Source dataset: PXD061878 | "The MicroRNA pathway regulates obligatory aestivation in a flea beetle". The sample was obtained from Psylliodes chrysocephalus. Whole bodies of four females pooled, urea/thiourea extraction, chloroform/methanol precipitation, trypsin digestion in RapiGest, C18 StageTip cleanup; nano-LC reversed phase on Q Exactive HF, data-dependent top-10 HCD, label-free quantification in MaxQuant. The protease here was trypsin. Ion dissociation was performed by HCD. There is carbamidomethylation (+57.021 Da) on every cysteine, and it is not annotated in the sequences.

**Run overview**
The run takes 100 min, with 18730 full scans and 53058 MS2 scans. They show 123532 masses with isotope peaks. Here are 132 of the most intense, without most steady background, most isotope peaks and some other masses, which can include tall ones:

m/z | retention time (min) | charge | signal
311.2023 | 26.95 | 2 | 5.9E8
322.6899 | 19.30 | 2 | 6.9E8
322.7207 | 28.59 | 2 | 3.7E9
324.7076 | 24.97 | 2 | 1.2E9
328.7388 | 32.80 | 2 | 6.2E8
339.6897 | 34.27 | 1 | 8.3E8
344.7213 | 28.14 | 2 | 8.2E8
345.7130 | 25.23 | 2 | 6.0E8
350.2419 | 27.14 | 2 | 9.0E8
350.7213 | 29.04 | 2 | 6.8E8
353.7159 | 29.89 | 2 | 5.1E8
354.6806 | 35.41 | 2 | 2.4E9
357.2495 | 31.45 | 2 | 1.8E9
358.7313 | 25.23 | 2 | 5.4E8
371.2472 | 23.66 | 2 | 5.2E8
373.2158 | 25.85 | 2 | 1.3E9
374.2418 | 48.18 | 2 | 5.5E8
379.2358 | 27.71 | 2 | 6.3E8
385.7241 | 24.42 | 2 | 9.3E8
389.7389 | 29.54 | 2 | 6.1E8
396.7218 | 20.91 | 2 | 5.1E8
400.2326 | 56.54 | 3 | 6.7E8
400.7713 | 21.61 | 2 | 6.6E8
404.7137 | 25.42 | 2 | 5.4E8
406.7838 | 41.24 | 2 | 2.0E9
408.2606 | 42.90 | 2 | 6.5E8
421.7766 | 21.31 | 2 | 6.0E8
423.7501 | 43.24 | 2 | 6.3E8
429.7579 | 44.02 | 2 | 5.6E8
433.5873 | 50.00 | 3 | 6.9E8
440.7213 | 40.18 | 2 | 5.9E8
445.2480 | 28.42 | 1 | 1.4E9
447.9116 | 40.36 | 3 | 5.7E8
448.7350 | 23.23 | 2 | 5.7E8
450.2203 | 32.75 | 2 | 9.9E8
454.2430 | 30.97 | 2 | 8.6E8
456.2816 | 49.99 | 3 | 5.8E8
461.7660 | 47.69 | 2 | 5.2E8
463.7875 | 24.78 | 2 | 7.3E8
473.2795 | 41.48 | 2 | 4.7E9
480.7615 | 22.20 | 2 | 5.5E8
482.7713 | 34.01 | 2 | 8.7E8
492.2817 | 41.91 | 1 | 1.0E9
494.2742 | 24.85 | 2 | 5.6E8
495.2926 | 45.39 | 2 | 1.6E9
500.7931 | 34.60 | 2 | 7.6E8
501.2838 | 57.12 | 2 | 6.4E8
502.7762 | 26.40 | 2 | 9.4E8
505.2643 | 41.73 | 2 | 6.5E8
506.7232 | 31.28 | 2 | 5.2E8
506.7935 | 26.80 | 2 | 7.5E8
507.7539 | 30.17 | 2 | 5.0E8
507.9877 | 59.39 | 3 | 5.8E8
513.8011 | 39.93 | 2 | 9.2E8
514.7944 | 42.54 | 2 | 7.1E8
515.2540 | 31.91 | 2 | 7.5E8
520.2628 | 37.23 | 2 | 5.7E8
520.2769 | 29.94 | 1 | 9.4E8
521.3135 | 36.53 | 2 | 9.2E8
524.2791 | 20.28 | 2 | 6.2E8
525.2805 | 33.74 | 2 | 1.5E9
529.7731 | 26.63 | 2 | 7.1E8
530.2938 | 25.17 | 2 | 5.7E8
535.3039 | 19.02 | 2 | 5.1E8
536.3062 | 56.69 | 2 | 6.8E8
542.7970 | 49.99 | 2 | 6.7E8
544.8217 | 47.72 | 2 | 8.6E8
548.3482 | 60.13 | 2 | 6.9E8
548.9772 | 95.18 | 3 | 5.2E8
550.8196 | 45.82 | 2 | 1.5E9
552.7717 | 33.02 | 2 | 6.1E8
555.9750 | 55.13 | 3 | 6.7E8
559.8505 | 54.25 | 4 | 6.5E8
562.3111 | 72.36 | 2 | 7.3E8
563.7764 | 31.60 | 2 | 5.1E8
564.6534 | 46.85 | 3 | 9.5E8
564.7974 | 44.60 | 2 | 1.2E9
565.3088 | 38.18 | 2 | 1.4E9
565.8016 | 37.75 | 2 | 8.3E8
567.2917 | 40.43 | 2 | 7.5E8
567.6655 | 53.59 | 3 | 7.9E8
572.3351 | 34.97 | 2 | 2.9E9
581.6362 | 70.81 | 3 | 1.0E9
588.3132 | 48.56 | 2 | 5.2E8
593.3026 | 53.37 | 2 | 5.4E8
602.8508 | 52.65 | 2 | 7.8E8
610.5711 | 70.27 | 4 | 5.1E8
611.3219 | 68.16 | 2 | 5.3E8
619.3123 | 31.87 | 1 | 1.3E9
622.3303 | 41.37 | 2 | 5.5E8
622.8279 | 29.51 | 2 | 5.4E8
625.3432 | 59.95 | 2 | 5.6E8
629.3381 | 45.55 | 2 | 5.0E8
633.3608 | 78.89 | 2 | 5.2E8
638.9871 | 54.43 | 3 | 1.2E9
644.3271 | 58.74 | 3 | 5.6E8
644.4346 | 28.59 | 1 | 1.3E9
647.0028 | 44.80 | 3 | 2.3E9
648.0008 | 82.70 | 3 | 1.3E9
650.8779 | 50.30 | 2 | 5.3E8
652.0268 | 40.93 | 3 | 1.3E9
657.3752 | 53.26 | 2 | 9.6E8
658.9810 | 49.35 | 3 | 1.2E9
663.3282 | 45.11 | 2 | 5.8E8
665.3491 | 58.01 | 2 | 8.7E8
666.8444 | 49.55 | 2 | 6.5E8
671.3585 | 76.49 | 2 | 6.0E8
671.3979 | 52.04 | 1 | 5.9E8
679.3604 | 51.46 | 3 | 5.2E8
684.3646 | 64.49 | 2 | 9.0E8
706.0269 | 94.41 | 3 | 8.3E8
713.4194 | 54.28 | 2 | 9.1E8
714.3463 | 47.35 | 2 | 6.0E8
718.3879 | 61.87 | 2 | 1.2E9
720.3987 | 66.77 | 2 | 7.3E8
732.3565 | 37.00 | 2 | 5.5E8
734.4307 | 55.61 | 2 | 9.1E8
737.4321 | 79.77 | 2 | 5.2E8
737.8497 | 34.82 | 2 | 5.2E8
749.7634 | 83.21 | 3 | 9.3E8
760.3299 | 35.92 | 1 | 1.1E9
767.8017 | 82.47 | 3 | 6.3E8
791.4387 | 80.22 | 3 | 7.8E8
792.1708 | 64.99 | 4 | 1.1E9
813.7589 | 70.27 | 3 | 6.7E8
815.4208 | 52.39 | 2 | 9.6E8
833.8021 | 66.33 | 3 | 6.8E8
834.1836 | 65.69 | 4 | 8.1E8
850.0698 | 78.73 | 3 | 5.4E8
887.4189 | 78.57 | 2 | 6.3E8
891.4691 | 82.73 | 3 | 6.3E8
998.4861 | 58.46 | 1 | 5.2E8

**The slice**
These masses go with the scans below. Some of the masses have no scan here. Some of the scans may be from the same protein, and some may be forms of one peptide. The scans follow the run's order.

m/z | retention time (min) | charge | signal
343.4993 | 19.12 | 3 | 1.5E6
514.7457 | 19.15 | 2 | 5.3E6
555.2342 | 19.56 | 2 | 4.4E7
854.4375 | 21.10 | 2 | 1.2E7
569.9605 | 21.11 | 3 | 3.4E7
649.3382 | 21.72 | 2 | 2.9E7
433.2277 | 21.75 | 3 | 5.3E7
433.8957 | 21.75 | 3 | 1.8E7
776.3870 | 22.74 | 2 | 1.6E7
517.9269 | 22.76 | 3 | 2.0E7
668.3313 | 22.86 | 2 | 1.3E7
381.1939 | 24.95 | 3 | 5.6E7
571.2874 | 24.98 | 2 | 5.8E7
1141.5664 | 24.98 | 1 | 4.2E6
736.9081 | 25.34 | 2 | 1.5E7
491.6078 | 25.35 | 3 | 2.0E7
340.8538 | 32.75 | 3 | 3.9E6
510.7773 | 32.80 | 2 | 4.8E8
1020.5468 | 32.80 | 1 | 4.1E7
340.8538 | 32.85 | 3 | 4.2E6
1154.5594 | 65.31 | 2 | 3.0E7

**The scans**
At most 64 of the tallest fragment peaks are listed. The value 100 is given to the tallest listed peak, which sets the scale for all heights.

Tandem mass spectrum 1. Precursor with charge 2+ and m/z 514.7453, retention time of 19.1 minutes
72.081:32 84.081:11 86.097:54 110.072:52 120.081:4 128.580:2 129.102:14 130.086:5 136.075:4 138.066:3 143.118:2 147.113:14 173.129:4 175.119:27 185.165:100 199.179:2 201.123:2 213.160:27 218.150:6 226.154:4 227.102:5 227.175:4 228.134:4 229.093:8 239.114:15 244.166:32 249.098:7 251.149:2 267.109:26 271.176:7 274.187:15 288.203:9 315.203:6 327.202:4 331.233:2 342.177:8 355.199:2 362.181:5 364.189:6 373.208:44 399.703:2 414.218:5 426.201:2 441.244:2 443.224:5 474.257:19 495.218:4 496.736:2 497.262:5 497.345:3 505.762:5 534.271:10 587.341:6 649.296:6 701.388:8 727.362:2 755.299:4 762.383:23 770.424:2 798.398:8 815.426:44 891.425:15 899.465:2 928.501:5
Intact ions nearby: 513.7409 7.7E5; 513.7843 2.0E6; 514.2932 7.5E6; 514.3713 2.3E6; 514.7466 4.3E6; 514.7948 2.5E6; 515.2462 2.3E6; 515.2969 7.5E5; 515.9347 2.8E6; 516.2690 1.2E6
Candidate sequences:
- HELDMEVR	very strong, 99%
Source protein: Paramyosin (PSYICH_LOCUS13448, A0A9P0GES1)
Fragment annotation: imm V at 72.081; imm L/I at 86.097; imm H at 110.072; y1 at 175.119; a2 at 239.114; b2-H2O at 249.098; b2 at 267.109; y2 at 274.187; b3-H2O at 362.181; b4 at 495.218; y4 at 534.271; y5 at 649.296; b6 at 755.299; y6 at 762.383; y7 at 891.425

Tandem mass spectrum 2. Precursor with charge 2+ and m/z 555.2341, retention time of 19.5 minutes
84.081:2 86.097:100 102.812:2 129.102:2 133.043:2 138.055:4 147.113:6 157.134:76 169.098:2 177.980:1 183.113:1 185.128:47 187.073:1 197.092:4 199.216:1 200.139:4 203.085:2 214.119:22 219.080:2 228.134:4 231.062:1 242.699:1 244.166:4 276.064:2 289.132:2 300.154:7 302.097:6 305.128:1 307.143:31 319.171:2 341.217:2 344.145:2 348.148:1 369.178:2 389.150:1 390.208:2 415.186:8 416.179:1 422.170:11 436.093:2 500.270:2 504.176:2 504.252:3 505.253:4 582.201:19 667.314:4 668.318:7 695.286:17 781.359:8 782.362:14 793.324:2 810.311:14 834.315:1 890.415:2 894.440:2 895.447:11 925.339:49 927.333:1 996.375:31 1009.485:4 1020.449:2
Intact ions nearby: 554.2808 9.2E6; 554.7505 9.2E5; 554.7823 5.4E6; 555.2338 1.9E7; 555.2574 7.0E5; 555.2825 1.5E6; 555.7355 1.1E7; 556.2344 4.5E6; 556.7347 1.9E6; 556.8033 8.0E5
Candidate sequences:
- LADDLCDCK	very strong, 99%
Source protein: Paramyosin (PSYICH_LOCUS13448, A0A9P0GES1)
Fragment annotation: imm K-NH3 at 84.081; imm L/I at 86.097; y1-H2O at 129.102; imm C(cam) at 133.043; y1 at 147.113; a2 at 157.134; b2 at 185.128; int. AD at 187.073; int. DD at 231.062; int. CD at 276.064; y2-H2O at 289.132; b3 at 300.154; int. ADD at 302.097; y2 at 307.143; int. DDL at 344.145; y5^2 at 348.148; int. DLC at 389.150; b4 at 415.186; y3 at 422.170; int. CDC at 436.093; int. DDLC at 504.176; y4 at 582.201; y5 at 695.286; y6 at 810.311; y7 at 925.339; y8 at 996.375

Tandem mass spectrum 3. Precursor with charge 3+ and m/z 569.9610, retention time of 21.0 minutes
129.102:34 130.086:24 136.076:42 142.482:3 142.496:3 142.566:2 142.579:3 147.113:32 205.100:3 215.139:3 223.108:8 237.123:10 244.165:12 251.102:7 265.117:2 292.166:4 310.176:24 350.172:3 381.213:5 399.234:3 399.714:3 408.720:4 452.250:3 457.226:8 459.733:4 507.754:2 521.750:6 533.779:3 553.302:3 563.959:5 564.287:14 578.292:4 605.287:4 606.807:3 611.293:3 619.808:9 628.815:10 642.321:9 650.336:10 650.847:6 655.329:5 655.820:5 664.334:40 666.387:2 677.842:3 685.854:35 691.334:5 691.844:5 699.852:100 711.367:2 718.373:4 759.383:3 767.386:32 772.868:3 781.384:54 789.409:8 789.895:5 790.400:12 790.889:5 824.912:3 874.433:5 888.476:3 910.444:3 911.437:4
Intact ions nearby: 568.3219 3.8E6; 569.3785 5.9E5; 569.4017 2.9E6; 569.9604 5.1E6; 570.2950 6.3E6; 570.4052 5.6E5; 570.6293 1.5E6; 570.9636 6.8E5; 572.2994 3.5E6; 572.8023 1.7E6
Candidate sequences:
- RLENERDELTAAYK	very strong, 99%
Source protein: Paramyosin (PSYICH_LOCUS13448, A0A9P0GES1)
Fragment annotation: y1-H2O at 129.102; y1-NH3 at 130.086; imm Y at 136.076; y1 at 147.113; int. LT at 215.139; y2-H2O at 292.166; y2 at 310.176; y3 at 381.213; b3 at 399.234; b6^2 at 399.714; y4 at 452.250; b7^2 at 457.226; b8^2 at 521.750; y9^2 at 533.779; y5 at 553.302; prec-H2O^3 at 563.959; prec-NH3^3 at 564.287; b9^2 at 578.292; b10-H2O^2 at 619.808; b10^2 at 628.815; b5 at 642.321; y11^2 at 655.329; b11-NH3^2 at 655.820; b11^2 at 664.334; y6 at 666.387; b12-NH3^2 at 691.334; b12^2 at 699.852; y13-H2O^2 at 767.386; b13-NH3^2 at 772.868; b13^2 at 781.384; y8 at 910.444

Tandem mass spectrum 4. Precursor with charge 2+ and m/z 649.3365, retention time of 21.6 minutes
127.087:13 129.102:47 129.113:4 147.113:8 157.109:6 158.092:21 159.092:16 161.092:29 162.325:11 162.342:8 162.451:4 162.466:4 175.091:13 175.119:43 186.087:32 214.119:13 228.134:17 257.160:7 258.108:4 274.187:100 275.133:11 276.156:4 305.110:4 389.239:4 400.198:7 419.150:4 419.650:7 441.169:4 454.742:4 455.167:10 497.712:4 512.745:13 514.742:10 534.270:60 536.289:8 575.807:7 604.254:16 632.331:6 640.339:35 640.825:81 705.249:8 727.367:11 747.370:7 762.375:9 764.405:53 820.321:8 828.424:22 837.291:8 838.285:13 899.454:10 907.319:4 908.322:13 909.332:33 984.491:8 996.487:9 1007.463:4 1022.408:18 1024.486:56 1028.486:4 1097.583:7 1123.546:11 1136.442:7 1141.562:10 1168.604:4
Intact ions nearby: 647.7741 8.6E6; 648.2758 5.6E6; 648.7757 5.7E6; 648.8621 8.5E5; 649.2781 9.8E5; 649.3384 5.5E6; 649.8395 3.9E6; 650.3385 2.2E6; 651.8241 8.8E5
Compared with scan 1, this peptide measures about 269.18 Da heavier. The peaks in common include that scan's y1, y2, y4 and y6. Shifted by that mass: that scan's b2 to 536.289 (b4 here), b4 to 764.405 (b6 here), b6 to 1024.486 (b8 here).
Candidate sequences:
- RLHELDMEVR	very strong, 99%
Source protein: Paramyosin (PSYICH_LOCUS13448, A0A9P0GES1)
Fragment annotation: a1 at 129.113; y1-H2O at 157.109; y1-NH3 at 158.092; y1 at 175.119; y2-NH3 at 257.160; y2 at 274.187; b3-H2O at 389.239; b8^2 at 512.745; y8^2 at 514.742; y4 at 534.270; b4 at 536.289; prec-H2O^2 at 640.339; prec-NH3^2 at 640.825; b6-NH3 at 747.370; y6 at 762.375; b6 at 764.405; a8 at 996.487; b8-NH3 at 1007.463; b8 at 1024.486; y8 at 1028.486; b9 at 1123.546; y9 at 1141.562

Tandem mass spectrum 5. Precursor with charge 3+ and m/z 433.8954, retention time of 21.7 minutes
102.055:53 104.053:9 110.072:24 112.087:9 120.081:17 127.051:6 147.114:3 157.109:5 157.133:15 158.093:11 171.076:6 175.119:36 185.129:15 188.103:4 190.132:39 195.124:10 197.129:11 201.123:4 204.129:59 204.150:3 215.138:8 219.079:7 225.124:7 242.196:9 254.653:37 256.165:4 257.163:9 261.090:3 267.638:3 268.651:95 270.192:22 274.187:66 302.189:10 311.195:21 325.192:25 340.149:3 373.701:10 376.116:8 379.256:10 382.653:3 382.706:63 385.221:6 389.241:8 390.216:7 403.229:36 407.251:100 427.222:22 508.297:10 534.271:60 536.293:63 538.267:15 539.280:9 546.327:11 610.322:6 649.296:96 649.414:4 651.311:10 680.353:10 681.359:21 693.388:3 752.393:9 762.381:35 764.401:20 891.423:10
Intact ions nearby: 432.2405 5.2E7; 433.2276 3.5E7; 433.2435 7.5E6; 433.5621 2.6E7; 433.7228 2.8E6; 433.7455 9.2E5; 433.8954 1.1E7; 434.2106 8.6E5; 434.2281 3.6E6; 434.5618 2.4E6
Candidate sequences:
- RLHELDMEVR isolated at M+2	very strong, 99%
Source protein: Paramyosin (PSYICH_LOCUS13448, A0A9P0GES1)
Fragment annotation: imm E at 102.055; imm M at 104.053; imm H at 110.072; imm R-NH3 at 112.087; y1-H2O at 157.109; y1-NH3 at 158.093; y1 at 175.119; b3-H2O^2 at 195.124; b3^2 at 204.129; a2 at 242.196; y2-NH3 at 257.163; int. ME at 261.090; y4^2 at 267.638; b4^2 at 268.651; b2 at 270.192; y2 at 274.187; b5^2 at 325.192; b6-H2O^2 at 373.701; int. DME at 376.116; a3 at 379.256; b6^2 at 382.706; y3-H2O at 385.221; b3-H2O at 389.241; y3 at 403.229; b3 at 407.251; prec-H2O^3 at 427.222; a4 at 508.297; y4 at 534.271; b4 at 536.293; y5 at 649.296; y6 at 762.381; b6 at 764.401; y7 at 891.423

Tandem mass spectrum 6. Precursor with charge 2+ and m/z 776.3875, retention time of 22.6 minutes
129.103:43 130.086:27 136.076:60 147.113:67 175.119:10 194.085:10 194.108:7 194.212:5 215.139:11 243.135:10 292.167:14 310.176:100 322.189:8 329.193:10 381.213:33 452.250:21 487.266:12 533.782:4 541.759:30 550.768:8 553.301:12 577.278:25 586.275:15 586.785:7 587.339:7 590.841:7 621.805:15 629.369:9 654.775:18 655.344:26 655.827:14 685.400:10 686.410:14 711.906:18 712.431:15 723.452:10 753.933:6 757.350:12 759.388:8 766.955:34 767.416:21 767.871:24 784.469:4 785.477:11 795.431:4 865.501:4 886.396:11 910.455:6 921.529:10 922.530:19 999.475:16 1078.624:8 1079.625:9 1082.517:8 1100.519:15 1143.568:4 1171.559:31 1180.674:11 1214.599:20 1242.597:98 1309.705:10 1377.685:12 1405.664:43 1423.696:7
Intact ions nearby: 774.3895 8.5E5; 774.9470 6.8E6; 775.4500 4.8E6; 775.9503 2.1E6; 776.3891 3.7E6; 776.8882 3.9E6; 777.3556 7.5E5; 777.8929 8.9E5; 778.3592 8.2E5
Relative to scan 3, the neutral mass is about 156.10 Da lighter. The peaks in common include scan 3's y1, y2, y3, y4, y5, y8 and y9^2. Shifted by that mass, divided by the ion's charge: scan 3's b3 to 243.135 (b2 here), b10^2 to 550.768 (b9^2 here), b11^2 to 586.275 (b10^2 here), b12^2 to 621.805 (b11^2 here).
Candidate sequences:
- LENERDELTAAYK	very strong, 99%
Source protein: Paramyosin (PSYICH_LOCUS13448, A0A9P0GES1)
Fragment annotation: y1-H2O at 129.103; y1-NH3 at 130.086; imm Y at 136.076; y1 at 147.113; a2 at 215.139; b2 at 243.135; y2-H2O at 292.167; y2 at 310.176; y3 at 381.213; y4 at 452.250; y9^2 at 533.782; b9-H2O^2 at 541.759; b9^2 at 550.768; y5 at 553.301; b10-H2O^2 at 577.278; b10^2 at 586.275; b11^2 at 621.805; b6 at 757.350; prec-NH3^2 at 767.871; y7 at 795.431; b7 at 886.396; y8 at 910.455; b8 at 999.475; b9-H2O at 1082.517; b9 at 1100.519; a10 at 1143.568; b10 at 1171.559; a11 at 1214.599; b11 at 1242.597; b12 at 1405.664
Likely co-fragmented peptide: KLETGVHVVVGTPGR, 2+, precursor 774.95. Ions: y1 at 175.119; y3 at 329.193; y5 at 487.266; y7 at 685.400; y8 at 784.469; y9 at 921.529

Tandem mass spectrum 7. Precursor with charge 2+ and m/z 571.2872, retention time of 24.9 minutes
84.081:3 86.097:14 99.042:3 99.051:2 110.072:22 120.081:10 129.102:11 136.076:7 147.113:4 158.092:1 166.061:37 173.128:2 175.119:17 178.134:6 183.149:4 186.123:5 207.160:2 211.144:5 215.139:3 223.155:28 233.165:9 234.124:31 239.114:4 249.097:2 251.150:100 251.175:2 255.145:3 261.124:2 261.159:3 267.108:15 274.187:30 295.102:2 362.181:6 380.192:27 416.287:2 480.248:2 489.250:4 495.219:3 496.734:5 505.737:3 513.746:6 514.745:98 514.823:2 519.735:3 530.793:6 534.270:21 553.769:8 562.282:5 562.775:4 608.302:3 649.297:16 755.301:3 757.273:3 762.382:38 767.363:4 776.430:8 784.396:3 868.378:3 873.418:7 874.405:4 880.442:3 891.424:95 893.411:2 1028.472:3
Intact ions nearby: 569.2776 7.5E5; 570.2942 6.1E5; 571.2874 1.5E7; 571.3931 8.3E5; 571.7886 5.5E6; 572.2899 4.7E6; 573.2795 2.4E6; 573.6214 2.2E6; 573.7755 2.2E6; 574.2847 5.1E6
Relative to scan 1, the neutral mass is about 113.08 Da heavier. Shared peaks include that scan's y1, y2, y4, y5, y6 and y7. Moved by the same mass: scan 1's b2 to 380.192 (b3 here), b4 to 608.302 (b5 here), b6 to 868.378 (b7 here).
Candidate sequences:
- LHELDMEVR	very strong, 99%
Source protein: Paramyosin (PSYICH_LOCUS13448, A0A9P0GES1)
Fragment annotation: imm L/I at 86.097; imm H at 110.072; y1-NH3 at 158.092; y1 at 175.119; a2 at 223.155; int. HE-CO at 239.114; int. HE-H2O at 249.097; b2 at 251.150; int. HE at 267.108; y2 at 274.187; b3-H2O at 362.181; b3 at 380.192; int. HELD at 495.219; y8-H2O^2 at 505.737; y8^2 at 514.745; y4 at 534.270; prec-H2O^2 at 562.282; prec-NH3^2 at 562.775; b5 at 608.302; y5 at 649.297; y6 at 762.382; b7 at 868.378; y7-H2O at 873.418; y7-NH3 at 874.405; y7 at 891.424

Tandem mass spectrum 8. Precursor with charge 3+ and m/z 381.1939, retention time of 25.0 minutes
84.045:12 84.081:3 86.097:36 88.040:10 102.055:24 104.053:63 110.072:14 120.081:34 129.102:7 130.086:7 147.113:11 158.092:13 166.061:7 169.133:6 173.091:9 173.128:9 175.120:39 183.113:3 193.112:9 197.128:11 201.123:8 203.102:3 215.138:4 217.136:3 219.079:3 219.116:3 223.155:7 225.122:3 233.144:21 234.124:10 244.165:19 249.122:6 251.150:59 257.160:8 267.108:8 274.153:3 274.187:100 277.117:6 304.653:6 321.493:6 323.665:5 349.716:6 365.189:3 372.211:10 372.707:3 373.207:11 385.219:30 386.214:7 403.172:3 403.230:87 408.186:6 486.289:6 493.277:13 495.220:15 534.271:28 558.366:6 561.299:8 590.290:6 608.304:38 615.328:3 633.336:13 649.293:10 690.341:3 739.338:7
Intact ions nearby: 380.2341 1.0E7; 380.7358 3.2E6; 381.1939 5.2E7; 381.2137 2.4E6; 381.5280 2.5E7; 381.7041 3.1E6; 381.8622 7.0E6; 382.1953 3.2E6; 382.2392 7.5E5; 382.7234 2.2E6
The same neutral mass as scan 7, at another charge and at about the same time. Shared peaks include scan 7's b2, b5, y1, y2, y4 and y5.
Candidate sequences:
- LHELDMEVR	very strong, 99%
Source protein: Paramyosin (PSYICH_LOCUS13448, A0A9P0GES1)
Fragment annotation: imm E-H2O at 84.045; imm L/I at 86.097; imm D at 88.040; imm E at 102.055; imm M at 104.053; imm H at 110.072; y1-NH3 at 158.092; y1 at 175.120; y3-H2O^2 at 193.112; a2 at 223.155; b2-H2O at 233.144; b2 at 251.150; y2-NH3 at 257.160; int. HE at 267.108; y2 at 274.187; b5^2 at 304.653; y3-H2O at 385.219; y3 at 403.230; b4 at 493.277; int. HELD at 495.220; y4 at 534.271; b5-H2O at 590.290; b5 at 608.304; y5 at 649.293; b6 at 739.338

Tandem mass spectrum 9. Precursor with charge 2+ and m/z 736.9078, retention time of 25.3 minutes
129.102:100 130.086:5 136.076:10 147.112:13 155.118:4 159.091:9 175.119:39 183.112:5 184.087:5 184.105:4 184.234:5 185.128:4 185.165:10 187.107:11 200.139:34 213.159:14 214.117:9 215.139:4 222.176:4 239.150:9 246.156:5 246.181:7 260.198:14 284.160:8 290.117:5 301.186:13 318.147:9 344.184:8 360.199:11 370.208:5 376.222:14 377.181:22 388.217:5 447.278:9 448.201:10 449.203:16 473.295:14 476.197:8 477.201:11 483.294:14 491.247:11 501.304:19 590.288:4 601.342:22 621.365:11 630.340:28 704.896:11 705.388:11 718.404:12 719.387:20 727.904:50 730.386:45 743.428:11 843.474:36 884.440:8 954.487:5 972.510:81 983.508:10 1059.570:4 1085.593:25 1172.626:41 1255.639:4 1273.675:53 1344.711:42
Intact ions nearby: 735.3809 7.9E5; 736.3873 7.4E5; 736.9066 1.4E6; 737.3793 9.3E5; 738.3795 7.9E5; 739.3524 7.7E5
Candidate sequences:
- KATSIEIEQLNAR	very strong, 99%
Source protein: Paramyosin (PSYICH_LOCUS13448, A0A9P0GES1)
Fragment annotation: y1 at 175.119; b2-NH3 at 183.112; b2 at 200.139; y2 at 246.156; b3-NH3 at 284.160; b3 at 301.186; y3 at 360.199; b4-H2O at 370.208; b4 at 388.217; b5-H2O at 483.294; b5 at 501.304; y5 at 601.342; b6 at 630.340; prec-H2O^2 at 727.904; y6 at 730.386; b7 at 743.428; y7 at 843.474; y8 at 972.510; b9-NH3 at 983.508; y9 at 1085.593; y10 at 1172.626; y11 at 1273.675; y12 at 1344.711

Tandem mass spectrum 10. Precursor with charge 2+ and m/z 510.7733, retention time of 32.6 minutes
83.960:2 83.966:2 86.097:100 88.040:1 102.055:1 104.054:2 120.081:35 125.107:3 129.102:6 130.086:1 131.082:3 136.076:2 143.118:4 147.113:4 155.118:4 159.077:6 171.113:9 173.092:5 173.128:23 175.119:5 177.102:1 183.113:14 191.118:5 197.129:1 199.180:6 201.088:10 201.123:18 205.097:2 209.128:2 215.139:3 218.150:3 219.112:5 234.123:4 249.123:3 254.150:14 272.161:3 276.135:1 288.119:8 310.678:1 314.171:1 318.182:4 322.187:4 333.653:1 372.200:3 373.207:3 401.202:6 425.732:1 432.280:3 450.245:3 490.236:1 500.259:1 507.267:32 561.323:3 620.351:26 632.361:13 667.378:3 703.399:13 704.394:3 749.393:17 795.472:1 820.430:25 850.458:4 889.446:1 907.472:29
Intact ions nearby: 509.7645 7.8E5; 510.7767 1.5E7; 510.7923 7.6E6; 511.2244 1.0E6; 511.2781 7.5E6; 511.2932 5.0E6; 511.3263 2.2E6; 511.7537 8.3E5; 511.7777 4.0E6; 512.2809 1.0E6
Candidate sequences:
- LSAELGQFR	strong, 90%
Source protein: Paramyosin (PSYICH_LOCUS13448, A0A9P0GES1)
Fragment annotation: imm L/I at 86.097; imm E at 102.055; imm F at 120.081; int. SA-CO at 131.082; int. SA at 159.077; int. AE-CO at 173.092; a2 at 173.128; y1 at 175.119; b2-H2O at 183.113; int. AE at 201.088; b2 at 201.123; b3-H2O at 254.150; b3 at 272.161; int. QF at 276.135; int. SAE at 288.119; y5^2 at 310.678; int. AEL at 314.171; y2 at 322.187; a4 at 373.207; b4 at 401.202; y3 at 450.245; y4-NH3 at 490.236; y4 at 507.267; y5 at 620.351; y6 at 749.393; y7 at 820.430; y8-H2O at 889.446
Likely co-fragmented peptide: IGFAAETIAK, 2+, precursor 510.79. Ions: y1 at 147.113; b2 at 171.113; y2 at 218.150; b3 at 318.182; y4 at 432.280; y5 at 561.323; y6 at 632.361; y7 at 703.399

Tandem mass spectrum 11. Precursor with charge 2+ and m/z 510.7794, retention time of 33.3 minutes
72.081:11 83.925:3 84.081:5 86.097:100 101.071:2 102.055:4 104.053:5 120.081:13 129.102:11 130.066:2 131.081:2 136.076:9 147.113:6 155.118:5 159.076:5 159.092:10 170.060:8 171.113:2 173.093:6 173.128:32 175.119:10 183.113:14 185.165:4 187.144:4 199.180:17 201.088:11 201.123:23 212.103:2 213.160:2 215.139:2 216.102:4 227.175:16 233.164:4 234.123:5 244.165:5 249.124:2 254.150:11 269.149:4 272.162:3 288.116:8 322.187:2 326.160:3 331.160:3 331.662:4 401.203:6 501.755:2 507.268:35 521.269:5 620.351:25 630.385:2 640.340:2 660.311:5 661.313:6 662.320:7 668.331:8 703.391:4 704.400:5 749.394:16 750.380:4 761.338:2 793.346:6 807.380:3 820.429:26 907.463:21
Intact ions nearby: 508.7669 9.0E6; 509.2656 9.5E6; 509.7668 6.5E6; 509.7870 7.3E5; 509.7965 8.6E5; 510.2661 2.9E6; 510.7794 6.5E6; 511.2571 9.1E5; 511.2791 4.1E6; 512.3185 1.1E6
The same precursor as scan 10. Recurring here: that scan's b3, b4, y1, y2, y4, y5, y6 and y7.
Candidate sequences:
- LSAELGQFR	very strong, 99%
Source protein: Paramyosin (PSYICH_LOCUS13448, A0A9P0GES1)
Fragment annotation: imm L/I at 86.097; imm Q at 101.071; imm E at 102.055; imm F at 120.081; int. SA-CO at 131.081; int. SA at 159.076; int. LG at 171.113; int. AE-CO at 173.093; a2 at 173.128; y1 at 175.119; b2-H2O at 183.113; int. AE at 201.088; b2 at 201.123; a3 at 244.165; b3-H2O at 254.150; b3 at 272.162; int. SAE at 288.116; y2 at 322.187; b4 at 401.203; y4 at 507.268; y5 at 620.351; y6 at 749.394; y7 at 820.429; y8 at 907.463

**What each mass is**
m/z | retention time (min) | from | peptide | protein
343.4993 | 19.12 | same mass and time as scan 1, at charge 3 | HELDMEVR | Paramyosin (A0A9P0GES1)
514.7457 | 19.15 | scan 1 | HELDMEVR | Paramyosin (A0A9P0GES1)
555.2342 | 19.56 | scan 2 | LADDLCDCK | Paramyosin (A0A9P0GES1)
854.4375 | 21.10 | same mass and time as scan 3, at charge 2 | RLENERDELTAAYK | Paramyosin (A0A9P0GES1)
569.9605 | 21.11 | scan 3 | RLENERDELTAAYK | Paramyosin (A0A9P0GES1)
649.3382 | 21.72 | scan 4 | RLHELDMEVR | Paramyosin (A0A9P0GES1)
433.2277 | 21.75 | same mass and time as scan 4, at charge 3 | RLHELDMEVR | Paramyosin (A0A9P0GES1)
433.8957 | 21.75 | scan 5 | RLHELDMEVR isolated at M+2 | Paramyosin (A0A9P0GES1)
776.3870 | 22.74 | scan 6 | LENERDELTAAYK | Paramyosin (A0A9P0GES1)
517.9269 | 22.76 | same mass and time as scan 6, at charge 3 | LENERDELTAAYK | Paramyosin (A0A9P0GES1)
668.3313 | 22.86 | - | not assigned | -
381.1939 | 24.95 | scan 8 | LHELDMEVR | Paramyosin (A0A9P0GES1)
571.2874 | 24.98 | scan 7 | LHELDMEVR | Paramyosin (A0A9P0GES1)
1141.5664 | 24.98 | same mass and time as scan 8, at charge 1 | LHELDMEVR | Paramyosin (A0A9P0GES1)
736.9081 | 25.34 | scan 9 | KATSIEIEQLNAR | Paramyosin (A0A9P0GES1)
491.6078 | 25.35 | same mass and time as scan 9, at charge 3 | KATSIEIEQLNAR | Paramyosin (A0A9P0GES1)
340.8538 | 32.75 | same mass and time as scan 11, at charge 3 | LSAELGQFR | Paramyosin (A0A9P0GES1)
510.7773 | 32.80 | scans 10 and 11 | LSAELGQFR | Paramyosin (A0A9P0GES1)
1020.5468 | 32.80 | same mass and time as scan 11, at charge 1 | LSAELGQFR | Paramyosin (A0A9P0GES1)
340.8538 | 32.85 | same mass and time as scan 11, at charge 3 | LSAELGQFR | Paramyosin (A0A9P0GES1)
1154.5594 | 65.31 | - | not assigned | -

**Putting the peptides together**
- Scans 1, 2, 3, 4, 5, 6, 7, 8, 9, 10 and 11: 8 peptides of Paramyosin (PSYICH_LOCUS13448, A0A9P0GES1). These scans cover residues 433-441, 450-473, 489-497 and 516-528 of its 878 residues.